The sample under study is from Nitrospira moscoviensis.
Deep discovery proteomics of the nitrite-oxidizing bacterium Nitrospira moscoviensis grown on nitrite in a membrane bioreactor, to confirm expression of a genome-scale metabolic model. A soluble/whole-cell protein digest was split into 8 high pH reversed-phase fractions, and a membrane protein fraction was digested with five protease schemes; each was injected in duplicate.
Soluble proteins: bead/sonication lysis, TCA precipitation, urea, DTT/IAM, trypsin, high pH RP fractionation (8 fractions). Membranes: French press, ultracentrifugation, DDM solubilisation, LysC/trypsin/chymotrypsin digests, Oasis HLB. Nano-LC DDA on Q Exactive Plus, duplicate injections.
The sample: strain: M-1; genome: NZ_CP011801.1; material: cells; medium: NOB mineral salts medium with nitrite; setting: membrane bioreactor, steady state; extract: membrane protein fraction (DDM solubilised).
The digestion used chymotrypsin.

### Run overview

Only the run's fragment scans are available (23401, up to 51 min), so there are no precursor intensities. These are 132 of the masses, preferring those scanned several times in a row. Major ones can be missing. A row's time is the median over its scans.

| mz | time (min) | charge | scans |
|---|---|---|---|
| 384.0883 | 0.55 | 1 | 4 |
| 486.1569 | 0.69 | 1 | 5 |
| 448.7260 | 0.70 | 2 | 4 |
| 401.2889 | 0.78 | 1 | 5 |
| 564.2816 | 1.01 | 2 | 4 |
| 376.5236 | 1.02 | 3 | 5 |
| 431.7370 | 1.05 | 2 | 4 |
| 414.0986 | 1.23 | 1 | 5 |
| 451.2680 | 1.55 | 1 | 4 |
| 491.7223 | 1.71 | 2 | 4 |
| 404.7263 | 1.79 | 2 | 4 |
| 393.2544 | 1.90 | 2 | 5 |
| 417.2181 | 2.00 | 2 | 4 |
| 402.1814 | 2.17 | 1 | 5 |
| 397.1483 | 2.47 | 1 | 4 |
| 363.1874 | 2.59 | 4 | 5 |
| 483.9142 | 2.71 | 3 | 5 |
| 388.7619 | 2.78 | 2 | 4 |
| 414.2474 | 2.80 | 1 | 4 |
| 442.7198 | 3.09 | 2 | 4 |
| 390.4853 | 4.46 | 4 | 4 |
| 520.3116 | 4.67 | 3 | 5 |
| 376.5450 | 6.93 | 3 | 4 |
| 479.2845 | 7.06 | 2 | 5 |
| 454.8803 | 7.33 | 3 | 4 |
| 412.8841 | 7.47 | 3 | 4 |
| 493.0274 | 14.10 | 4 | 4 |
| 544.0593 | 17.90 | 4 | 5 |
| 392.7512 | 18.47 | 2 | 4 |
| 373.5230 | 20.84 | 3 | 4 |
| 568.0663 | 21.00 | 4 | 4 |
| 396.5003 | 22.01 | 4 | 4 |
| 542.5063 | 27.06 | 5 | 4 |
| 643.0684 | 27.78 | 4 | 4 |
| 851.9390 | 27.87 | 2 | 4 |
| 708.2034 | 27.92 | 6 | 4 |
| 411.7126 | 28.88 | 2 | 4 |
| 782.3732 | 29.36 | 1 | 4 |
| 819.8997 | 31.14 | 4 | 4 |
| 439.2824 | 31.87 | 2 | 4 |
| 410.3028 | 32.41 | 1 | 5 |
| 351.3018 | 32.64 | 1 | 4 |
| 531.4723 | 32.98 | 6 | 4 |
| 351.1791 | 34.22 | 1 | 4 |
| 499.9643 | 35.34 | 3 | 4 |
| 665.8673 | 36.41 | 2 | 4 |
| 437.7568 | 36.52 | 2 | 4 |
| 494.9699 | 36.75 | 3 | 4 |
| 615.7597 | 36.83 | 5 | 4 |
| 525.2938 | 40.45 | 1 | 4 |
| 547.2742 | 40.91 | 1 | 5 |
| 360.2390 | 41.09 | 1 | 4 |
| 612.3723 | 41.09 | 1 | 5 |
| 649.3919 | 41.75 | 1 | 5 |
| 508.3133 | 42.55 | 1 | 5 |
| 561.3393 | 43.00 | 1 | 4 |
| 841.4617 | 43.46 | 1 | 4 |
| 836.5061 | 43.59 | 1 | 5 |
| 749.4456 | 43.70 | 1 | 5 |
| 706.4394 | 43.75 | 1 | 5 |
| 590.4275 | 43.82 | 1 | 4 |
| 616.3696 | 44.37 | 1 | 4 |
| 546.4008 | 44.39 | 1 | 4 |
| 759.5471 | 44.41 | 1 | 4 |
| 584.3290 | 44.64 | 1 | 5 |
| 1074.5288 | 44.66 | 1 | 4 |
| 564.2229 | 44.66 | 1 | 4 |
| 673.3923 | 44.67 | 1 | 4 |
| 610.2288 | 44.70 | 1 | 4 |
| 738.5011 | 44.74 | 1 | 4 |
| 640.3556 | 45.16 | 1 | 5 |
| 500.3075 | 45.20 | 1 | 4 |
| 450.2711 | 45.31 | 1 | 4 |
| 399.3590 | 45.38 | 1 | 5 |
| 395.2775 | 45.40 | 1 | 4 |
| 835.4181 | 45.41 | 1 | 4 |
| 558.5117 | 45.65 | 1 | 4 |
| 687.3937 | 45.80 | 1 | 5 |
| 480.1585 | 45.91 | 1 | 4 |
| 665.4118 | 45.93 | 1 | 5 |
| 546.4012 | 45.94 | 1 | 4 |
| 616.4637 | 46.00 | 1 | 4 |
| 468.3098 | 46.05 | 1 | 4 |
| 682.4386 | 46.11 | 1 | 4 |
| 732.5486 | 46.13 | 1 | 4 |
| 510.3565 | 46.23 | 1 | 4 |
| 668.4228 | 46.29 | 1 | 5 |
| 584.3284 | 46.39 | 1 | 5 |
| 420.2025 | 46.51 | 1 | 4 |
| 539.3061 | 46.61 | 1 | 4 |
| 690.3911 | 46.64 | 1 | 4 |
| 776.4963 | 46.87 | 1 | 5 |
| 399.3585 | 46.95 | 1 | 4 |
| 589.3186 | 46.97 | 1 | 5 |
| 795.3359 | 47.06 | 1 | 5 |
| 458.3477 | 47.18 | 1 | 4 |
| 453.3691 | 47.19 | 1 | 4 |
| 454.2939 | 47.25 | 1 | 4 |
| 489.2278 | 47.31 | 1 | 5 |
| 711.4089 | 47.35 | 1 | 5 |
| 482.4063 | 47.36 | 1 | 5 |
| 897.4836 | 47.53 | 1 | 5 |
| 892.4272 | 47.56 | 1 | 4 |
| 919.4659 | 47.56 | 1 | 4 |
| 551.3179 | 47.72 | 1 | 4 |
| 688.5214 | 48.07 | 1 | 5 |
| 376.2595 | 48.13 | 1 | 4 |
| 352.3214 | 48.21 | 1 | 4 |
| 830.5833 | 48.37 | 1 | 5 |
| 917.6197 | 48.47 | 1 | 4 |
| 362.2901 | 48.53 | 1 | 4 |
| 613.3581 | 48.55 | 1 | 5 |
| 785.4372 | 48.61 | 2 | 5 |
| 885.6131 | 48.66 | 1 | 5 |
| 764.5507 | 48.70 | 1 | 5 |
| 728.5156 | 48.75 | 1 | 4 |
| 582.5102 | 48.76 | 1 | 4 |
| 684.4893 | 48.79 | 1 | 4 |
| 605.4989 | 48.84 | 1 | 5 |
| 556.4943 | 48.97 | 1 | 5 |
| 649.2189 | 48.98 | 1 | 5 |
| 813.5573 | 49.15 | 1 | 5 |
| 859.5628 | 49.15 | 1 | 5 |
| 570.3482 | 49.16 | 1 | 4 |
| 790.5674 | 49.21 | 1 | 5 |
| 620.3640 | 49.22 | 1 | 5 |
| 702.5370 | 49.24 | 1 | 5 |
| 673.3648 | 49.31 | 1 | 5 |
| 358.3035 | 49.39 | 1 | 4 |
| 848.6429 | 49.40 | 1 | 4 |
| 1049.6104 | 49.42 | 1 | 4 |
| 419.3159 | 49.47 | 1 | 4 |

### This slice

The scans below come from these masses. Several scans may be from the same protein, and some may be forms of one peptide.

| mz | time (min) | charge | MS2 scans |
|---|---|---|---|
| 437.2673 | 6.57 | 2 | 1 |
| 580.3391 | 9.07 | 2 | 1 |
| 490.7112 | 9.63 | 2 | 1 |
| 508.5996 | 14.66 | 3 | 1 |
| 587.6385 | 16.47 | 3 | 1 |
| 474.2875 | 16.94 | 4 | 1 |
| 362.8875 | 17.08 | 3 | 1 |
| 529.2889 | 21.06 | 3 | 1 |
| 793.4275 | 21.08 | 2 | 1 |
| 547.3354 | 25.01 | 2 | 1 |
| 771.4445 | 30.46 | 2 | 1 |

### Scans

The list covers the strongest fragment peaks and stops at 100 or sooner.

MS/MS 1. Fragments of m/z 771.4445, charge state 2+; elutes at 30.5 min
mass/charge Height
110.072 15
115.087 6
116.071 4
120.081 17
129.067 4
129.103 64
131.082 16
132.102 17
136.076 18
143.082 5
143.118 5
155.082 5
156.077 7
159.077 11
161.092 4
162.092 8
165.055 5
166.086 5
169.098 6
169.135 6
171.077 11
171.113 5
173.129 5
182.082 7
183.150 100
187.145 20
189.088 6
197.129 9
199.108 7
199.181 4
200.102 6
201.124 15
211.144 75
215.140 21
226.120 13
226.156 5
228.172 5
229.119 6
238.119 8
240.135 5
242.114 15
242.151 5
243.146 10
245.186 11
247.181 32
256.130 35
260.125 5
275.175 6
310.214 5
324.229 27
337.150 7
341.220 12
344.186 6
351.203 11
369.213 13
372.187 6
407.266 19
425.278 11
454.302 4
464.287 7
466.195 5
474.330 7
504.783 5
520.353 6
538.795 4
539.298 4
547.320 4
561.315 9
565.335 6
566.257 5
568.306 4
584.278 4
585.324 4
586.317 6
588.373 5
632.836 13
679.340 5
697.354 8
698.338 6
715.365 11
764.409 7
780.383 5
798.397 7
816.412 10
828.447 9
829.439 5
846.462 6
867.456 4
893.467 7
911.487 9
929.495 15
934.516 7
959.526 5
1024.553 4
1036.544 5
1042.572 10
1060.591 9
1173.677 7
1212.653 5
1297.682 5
Matches:
- SAPILTIEENKTLL, 0.99
Protein: CBS domain-containing protein (NITMOv2_1775, A0A0K2GB69)
Fragment assignments: 131.082 [a2], 132.102 [y1], 159.077 [b2], 238.119 [b3-H2O], 245.186 [y2], 256.130 [b3], 341.220 [a4], 351.203 [b4-H2O], 369.213 [b4], 464.287 [b5-H2O], 474.330 [y4], 565.335 [b6-H2O], 588.373 [y5], 828.447 [y7-H2O], 829.439 [y7-NH3], 846.462 [y7], 1042.572 [y9-H2O], 1060.591 [y9], 1173.677 [y10]

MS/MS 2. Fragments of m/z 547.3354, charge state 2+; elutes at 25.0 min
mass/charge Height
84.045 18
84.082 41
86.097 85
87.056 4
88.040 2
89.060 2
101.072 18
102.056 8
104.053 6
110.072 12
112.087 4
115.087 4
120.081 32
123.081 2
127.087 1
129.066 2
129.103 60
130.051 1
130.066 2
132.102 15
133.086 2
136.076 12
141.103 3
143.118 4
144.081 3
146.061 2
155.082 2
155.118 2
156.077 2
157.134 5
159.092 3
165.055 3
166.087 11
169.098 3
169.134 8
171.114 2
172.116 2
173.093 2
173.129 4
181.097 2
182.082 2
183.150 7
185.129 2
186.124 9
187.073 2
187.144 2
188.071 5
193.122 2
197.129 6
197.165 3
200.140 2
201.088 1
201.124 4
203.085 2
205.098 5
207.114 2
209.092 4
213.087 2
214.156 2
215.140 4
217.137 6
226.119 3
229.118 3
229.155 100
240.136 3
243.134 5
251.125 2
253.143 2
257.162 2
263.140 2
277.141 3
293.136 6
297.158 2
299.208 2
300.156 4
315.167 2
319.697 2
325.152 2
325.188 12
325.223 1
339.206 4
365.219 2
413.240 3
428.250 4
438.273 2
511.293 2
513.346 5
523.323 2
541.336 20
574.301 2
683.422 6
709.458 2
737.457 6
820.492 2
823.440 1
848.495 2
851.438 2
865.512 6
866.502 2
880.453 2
Matches:
- KGELLPVQPL, 0.99
Protein: Small ribosomal subunit protein uS3 (rpsC, A0A0K2G9M2)
Fragment assignments: 84.045 [Imm-E-H2O], 84.082 [Imm-K-NH3], 86.097 [Imm-L/I], 101.072 [Imm-Q], 102.056 [Imm-E], 132.102 [y1], 169.098 [b2-NH3], 186.124 [b2], 229.155 [y2], 297.158 [b3-H2O], 300.156 [int(GEL)], 315.167 [b3], 319.697 [b6(2+)], 325.188 [int(PVQ)], 339.206 [y3-H2O], 413.240 [int(GELL)], 428.250 [b4], 438.273 [y4-H2O], 523.323 [b5-H2O], 541.336 [b5], 709.458 [a7], 737.457 [b7], 848.495 [b8-NH3], 865.512 [b8]

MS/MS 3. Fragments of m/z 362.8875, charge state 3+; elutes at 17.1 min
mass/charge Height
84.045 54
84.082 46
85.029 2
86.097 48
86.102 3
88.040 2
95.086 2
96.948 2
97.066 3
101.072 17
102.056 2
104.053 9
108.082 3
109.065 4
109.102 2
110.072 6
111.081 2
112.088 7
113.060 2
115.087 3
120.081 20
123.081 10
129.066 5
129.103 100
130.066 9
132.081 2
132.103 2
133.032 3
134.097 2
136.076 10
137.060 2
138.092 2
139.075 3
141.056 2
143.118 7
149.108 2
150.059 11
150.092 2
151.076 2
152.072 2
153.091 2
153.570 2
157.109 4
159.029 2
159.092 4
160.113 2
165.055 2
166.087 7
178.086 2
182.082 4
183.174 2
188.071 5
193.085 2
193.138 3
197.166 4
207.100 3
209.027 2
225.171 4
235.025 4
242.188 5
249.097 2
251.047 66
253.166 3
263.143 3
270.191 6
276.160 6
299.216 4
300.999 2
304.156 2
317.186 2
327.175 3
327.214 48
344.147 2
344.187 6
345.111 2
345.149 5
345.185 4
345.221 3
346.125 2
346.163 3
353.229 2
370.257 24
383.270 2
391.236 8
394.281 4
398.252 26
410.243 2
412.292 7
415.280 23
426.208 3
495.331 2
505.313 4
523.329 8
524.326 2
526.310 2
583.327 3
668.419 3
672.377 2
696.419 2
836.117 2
Matches:
- RLGAQGIKIM, 0.99
Protein: Small ribosomal subunit protein uS3 (rpsC, A0A0K2G9M2)
Fragment assignments: 84.045 [Imm-Q-NH3], 84.082 [Imm-K-NH3], 86.097 [Imm-L/I], 101.072 [Imm-Q], 104.053 [Imm-M], 112.088 [Imm-R-NH3], 150.059 [y1], 253.166 [b2-NH3], 263.143 [y2], 270.191 [b2], 299.216 [a3], 327.214 [b3], 370.257 [a4], 391.236 [y3], 398.252 [b4], 412.292 [int(GIKI)], 526.310 [b5], 583.327 [b6], 668.419 [a7], 672.377 [y6-NH3], 696.419 [b7]

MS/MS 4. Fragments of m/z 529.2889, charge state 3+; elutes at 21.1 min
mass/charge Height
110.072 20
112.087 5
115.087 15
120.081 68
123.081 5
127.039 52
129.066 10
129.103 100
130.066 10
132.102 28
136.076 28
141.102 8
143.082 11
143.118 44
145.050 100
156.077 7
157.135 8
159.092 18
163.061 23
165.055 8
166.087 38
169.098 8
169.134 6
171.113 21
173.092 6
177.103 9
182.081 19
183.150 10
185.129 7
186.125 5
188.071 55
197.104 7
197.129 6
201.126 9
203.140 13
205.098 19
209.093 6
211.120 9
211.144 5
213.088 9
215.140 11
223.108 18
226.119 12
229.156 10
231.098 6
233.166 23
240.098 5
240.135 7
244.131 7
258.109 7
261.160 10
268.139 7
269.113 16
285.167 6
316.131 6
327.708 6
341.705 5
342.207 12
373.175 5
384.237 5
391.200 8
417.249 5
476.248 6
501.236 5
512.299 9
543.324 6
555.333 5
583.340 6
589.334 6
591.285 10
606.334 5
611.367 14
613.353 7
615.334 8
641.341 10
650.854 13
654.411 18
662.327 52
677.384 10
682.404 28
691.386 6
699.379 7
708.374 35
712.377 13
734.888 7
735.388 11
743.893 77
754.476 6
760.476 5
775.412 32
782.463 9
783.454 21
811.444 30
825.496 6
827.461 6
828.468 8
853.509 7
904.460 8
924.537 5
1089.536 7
Matches:
- VAGRLGGAEIARTEW, 0.99
Protein: Small ribosomal subunit protein uS3 (rpsC, A0A0K2G9M2)
Fragment assignments: 112.087 [Imm-R-NH3], 143.118 [a2], 159.092 [Imm-W], 171.113 [b2], 205.098 [y1], 240.098 [int(GAE-H2O)], 258.109 [int(GAE)], 285.167 [int(AGR)], 316.131 [y2-H2O], 341.705 [b8(2+)], 384.237 [b4], 591.285 [y4], 611.367 [b7], 654.411 [a8], 662.327 [y5], 682.404 [b8], 691.386 [b14(2+)], 699.379 [y13-H2O(2+)], 708.374 [y13(2+)], 734.888 [y14-H2O(2+)], 735.388 [y14-NH3(2+)], 743.893 [y14(2+)], 775.412 [y6], 783.454 [a9], 811.444 [b9], 904.460 [y7], 924.537 [b10], 1089.536 [y10]

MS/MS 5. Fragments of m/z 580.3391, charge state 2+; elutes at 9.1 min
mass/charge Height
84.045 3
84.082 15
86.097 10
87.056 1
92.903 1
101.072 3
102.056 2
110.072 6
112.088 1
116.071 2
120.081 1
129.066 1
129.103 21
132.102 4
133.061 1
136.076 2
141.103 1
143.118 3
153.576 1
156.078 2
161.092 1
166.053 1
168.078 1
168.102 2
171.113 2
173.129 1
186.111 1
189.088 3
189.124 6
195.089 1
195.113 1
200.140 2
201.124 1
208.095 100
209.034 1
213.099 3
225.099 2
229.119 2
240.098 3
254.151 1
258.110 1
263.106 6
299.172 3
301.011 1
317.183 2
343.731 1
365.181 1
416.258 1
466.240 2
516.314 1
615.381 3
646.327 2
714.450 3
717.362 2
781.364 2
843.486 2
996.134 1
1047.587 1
Matches:
- STKKAVVEQGL, 0.99
Protein: Antitoxin VapB11 (NITMOv2_3725, A0A0K2GHL0)
Fragment assignments: 84.045 [Imm-E-H2O], 84.082 [Imm-K-NH3], 86.097 [Imm-L/I], 101.072 [Imm-Q], 102.056 [Imm-E], 132.102 [y1], 161.092 [a2], 171.113 [y2-H2O], 189.088 [b2], 189.124 [y2], 299.172 [b3-H2O], 317.183 [b3], 516.314 [b5], 615.381 [b6], 714.450 [b7], 843.486 [b8]

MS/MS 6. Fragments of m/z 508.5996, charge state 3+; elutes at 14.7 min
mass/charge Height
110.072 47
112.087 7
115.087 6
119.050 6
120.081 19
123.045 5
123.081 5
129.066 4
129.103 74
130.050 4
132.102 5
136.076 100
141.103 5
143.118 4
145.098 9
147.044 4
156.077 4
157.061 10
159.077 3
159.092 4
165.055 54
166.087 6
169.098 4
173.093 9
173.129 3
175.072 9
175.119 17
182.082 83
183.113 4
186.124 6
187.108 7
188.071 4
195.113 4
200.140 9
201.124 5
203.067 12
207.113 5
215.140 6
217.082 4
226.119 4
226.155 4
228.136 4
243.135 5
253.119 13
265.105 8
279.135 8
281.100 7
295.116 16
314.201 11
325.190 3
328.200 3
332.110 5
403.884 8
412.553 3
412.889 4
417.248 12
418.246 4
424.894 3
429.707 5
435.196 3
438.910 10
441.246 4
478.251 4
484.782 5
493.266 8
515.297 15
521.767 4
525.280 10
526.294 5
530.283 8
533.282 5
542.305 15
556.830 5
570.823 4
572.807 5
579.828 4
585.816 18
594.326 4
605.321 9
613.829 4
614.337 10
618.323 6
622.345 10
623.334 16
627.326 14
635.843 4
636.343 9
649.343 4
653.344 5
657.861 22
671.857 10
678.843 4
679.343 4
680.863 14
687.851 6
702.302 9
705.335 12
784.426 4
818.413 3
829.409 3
Matches:
- SDEVRDRIAKTAY, 0.99
Protein: DUF2934 domain-containing protein (NITMOv2_2963, A0A0K2GEJ1)
Fragment assignments: 112.087 [Imm-R-NH3], 136.076 [Imm-Y], 175.072 [a2], 182.082 [y1], 203.067 [b2], 253.119 [y2], 332.110 [b3], 429.707 [b7(2+)], 441.246 [y11(3+)], 521.767 [b9(2+)], 585.816 [b10(2+)], 636.343 [b11(2+)], 671.857 [b12(2+)], 702.302 [b6]

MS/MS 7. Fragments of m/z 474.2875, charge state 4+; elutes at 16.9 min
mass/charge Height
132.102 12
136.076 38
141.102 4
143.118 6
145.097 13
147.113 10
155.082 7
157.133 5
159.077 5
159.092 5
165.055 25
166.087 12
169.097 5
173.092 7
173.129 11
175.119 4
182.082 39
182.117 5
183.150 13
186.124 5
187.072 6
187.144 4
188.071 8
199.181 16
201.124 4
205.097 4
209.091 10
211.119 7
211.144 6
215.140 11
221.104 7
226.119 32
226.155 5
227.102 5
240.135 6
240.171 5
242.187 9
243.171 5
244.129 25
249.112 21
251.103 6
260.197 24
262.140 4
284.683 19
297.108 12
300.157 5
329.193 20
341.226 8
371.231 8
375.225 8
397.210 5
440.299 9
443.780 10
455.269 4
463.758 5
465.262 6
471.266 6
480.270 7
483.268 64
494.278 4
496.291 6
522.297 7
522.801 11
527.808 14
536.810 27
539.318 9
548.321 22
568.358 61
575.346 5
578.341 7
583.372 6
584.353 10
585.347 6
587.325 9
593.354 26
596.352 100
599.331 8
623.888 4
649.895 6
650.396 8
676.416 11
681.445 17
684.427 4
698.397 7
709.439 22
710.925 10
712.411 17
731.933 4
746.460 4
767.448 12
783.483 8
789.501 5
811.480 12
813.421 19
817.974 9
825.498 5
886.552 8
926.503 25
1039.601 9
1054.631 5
Matches:
- TARPGIIIGRKGAEVDKL, 0.99
Protein: Small ribosomal subunit protein uS3 (rpsC, A0A0K2G9M2)
Fragment assignments: 132.102 [y1], 145.097 [a2], 155.082 [b2-H2O], 173.092 [b2], 242.187 [y2-H2O], 243.171 [y2-NH3], 260.197 [y2], 300.157 [int(AEV)], 329.193 [b3], 375.225 [y3], 440.299 [int(IIGR)], 465.262 [b5-H2O], 483.268 [b5], 527.808 [y10-H2O(2+)], 536.810 [y10(2+)], 568.358 [a6], 578.341 [b6-H2O], 584.353 [y11-H2O(2+)], 593.354 [y11(2+)], 596.352 [b6], 649.895 [y12(2+)], 650.396 [y12(2+) isotope], 681.445 [a7], 709.439 [b7], 710.925 [b14(2+)], 817.974 [b16(2+)]

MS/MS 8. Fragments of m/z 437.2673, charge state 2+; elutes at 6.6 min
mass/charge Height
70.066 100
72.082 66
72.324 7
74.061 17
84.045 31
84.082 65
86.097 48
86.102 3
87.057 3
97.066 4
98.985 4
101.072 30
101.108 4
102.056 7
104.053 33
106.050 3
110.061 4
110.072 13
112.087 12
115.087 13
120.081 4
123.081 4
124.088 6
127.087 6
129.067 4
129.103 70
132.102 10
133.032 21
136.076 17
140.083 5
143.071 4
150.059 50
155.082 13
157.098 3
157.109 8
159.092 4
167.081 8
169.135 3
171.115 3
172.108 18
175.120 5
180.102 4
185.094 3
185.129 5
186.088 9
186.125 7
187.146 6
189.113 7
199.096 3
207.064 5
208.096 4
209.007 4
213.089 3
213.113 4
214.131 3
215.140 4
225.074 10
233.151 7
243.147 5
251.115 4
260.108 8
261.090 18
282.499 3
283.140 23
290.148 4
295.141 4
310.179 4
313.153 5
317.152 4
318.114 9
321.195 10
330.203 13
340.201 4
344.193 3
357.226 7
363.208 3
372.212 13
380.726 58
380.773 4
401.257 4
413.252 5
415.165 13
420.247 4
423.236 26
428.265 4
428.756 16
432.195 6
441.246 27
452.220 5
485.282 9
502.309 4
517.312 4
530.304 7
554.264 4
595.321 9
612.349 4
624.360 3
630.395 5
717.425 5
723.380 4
Matches:
- RSLQRTL, 0.90
Protein: Stress-induced protein (NITMOv2_2080, A0A0K2GD28)
Fragment assignments: 74.061 [Imm-T], 84.045 [Imm-Q-NH3], 86.097 [Imm-L/I], 101.072 [Imm-Q], 112.087 [Imm-R-NH3], 132.102 [y1], 215.140 [y2-H2O], 233.151 [y2], 243.147 [b4(2+)], 321.195 [b5(2+)], 340.201 [b3-NH3], 357.226 [b3], 363.208 [b6-NH3(2+)], 428.265 [precursor-H2O(2+)], 428.756 [precursor-NH3(2+)], 485.282 [b4], 517.312 [y4], 624.360 [b5-NH3], 630.395 [y5], 717.425 [y6]

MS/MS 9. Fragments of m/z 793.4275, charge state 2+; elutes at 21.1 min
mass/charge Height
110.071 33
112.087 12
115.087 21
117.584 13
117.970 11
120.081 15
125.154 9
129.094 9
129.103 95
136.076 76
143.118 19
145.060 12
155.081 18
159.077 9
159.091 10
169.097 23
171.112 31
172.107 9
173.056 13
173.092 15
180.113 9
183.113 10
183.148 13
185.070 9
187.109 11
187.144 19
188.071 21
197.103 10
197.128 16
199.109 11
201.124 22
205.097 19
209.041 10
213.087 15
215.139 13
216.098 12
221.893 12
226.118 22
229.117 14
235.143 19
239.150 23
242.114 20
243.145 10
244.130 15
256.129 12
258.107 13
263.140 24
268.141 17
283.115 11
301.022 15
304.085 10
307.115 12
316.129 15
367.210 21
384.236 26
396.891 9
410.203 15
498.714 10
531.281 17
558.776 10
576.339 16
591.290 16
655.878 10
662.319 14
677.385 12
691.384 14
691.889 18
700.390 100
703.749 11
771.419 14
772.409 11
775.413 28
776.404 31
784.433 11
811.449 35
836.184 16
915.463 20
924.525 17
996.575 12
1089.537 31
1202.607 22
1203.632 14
The same neutral mass as scan 4, in a different charge state and at about the same time. Shared peaks include that scan's b9, b10, b14(2+), y1, y4, y5, y6 and y10.
Matches:
- VAGRLGGAEIARTEW, 0.99
Protein: Small ribosomal subunit protein uS3 (rpsC, A0A0K2G9M2)
Fragment assignments: 112.087 [Imm-R-NH3], 143.118 [a2], 159.091 [Imm-W], 171.112 [b2], 205.097 [y1], 258.107 [int(GAE)], 316.129 [y2-H2O], 367.210 [b4-NH3], 384.236 [b4], 576.339 [b12(2+)], 591.290 [y4], 662.319 [y5], 691.384 [b14(2+)], 691.889 [b14(2+) isotope], 775.413 [y6], 784.433 [precursor-H2O(2+)], 811.449 [b9], 924.525 [b10], 1089.537 [y10], 1202.607 [y11]

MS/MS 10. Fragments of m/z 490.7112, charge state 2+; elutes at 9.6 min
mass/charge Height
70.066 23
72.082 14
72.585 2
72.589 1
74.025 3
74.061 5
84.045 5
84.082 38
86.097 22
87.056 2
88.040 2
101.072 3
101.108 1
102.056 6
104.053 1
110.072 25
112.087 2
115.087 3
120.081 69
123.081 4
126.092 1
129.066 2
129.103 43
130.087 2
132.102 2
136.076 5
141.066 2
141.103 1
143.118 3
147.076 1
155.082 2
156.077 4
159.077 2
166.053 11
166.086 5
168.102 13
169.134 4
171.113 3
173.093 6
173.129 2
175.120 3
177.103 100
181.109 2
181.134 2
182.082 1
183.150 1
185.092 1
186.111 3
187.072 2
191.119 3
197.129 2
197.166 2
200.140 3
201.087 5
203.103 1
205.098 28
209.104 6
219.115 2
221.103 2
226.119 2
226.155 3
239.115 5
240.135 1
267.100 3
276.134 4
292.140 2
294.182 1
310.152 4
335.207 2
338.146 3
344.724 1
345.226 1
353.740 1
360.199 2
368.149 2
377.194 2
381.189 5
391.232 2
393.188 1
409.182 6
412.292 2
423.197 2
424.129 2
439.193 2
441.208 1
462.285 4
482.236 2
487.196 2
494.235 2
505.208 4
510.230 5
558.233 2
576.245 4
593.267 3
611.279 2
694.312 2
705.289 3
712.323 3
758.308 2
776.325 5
Matches:
- GFAEAHTTM(ox), 0.98
Protein: Small ribosomal subunit protein uS3 (rpsC, A0A0K2G9M2)
Fragment assignments: 74.061 [Imm-T], 84.045 [Imm-E-H2O], 102.056 [Imm-E], 104.053 [Imm-M], 110.072 [Imm-H], 120.081 [Imm-F], 166.053 [y1], 173.093 [int(AE-CO)], 177.103 [a2], 181.109 [int(AH-CO)], 191.119 [int(FA-CO)], 201.087 [int(AE)], 203.103 [y2-CH4SO], 205.098 [b2], 209.104 [int(AH)], 219.115 [int(FA)], 221.103 [int(HT-H2O)], 239.115 [int(HT)], 267.100 [y2], 276.134 [b3], 292.140 [int(AHT-H2O)], 310.152 [int(AHT)], 338.146 [int(EAH)], 368.149 [y3], 409.182 [int(AEAH)], 439.193 [int(EAHT)], 441.208 [y4-CH4SO], 487.196 [y4-H2O], 505.208 [y4], 558.233 [y5-H2O], 576.245 [y5], 705.289 [y6], 712.323 [y7-CH4SO], 758.308 [y7-H2O], 776.325 [y7]

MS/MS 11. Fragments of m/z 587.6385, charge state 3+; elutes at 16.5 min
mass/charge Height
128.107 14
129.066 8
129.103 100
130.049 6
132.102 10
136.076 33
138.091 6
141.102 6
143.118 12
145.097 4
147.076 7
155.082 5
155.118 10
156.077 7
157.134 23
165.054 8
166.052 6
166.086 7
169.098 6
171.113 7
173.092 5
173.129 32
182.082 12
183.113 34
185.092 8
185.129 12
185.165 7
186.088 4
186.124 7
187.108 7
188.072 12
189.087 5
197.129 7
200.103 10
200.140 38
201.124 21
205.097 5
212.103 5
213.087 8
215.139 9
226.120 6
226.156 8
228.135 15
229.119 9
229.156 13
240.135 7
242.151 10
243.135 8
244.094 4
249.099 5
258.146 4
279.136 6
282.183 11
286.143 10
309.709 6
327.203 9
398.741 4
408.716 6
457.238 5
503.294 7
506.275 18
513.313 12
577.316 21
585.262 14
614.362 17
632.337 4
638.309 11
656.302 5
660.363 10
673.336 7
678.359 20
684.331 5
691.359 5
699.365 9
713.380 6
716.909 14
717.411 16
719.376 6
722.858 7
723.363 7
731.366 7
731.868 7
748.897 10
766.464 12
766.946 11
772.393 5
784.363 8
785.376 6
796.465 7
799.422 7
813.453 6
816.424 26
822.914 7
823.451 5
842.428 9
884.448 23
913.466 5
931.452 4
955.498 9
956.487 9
Matches:
- VTVPRDTDAQTAARIM(ox), 0.99
Protein: CBS domain-containing protein (NITMOv2_1775, A0A0K2GB69)
Fragment assignments: 166.052 [y1], 173.129 [a2], 183.113 [b2-H2O], 201.124 [b2], 215.139 [y2-CH4SO], 279.136 [y2], 282.183 [b3-H2O], 506.275 [y4], 513.313 [y5-CH4SO], 577.316 [y5], 585.262 [int(PRDTD)], 614.362 [y6-CH4SO], 656.302 [int(PRDTDA)], 678.359 [y6], 699.365 [y13-CH4SO(2+)], 722.858 [y13-NH3(2+)], 723.363 [y13-NH3(2+) isotope], 731.366 [y13(2+)], 731.868 [y13(2+) isotope], 772.393 [y14-NH3(2+)], 813.453 [y8-CH4SO], 822.914 [y15-NH3(2+)], 884.448 [b8], 955.498 [b9]

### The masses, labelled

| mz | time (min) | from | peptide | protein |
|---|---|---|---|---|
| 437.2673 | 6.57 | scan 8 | RSLQRTL | Stress-induced protein (A0A0K2GD28) |
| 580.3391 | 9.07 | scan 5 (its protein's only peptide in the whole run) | STKKAVVEQGL | Antitoxin VapB11 (A0A0K2GHL0) (rests on one peptide) |
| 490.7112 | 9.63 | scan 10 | GFAEAHTTM(ox) | rpsC |
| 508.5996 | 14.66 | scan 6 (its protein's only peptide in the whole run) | SDEVRDRIAKTAY | DUF2934 domain-containing protein (A0A0K2GEJ1) (rests on one peptide) |
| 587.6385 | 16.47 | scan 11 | VTVPRDTDAQTAARIM(ox) | CBS domain-containing protein (A0A0K2GB69) |
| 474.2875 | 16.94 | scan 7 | TARPGIIIGRKGAEVDKL | rpsC |
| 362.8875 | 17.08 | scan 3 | RLGAQGIKIM | rpsC |
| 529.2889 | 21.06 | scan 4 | VAGRLGGAEIARTEW | rpsC |
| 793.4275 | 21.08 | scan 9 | VAGRLGGAEIARTEW | rpsC |
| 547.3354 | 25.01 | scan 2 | KGELLPVQPL | rpsC |
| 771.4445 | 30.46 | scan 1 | SAPILTIEENKTLL | CBS domain-containing protein (A0A0K2GB69) |

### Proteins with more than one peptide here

- Scans 1 and 11: 2 peptides of CBS domain-containing protein (NITMOv2_1775, A0A0K2GB69). These scans cover residues 15-30 and 76-89 of its 130 residues.
- Scans 2, 3, 4, 7, 9 and 10: 5 peptides of Small ribosomal subunit protein uS3 (rpsC, A0A0K2G9M2). These scans cover residues 69-86, 142-166, 184-192 and 203-212 of its 223 residues.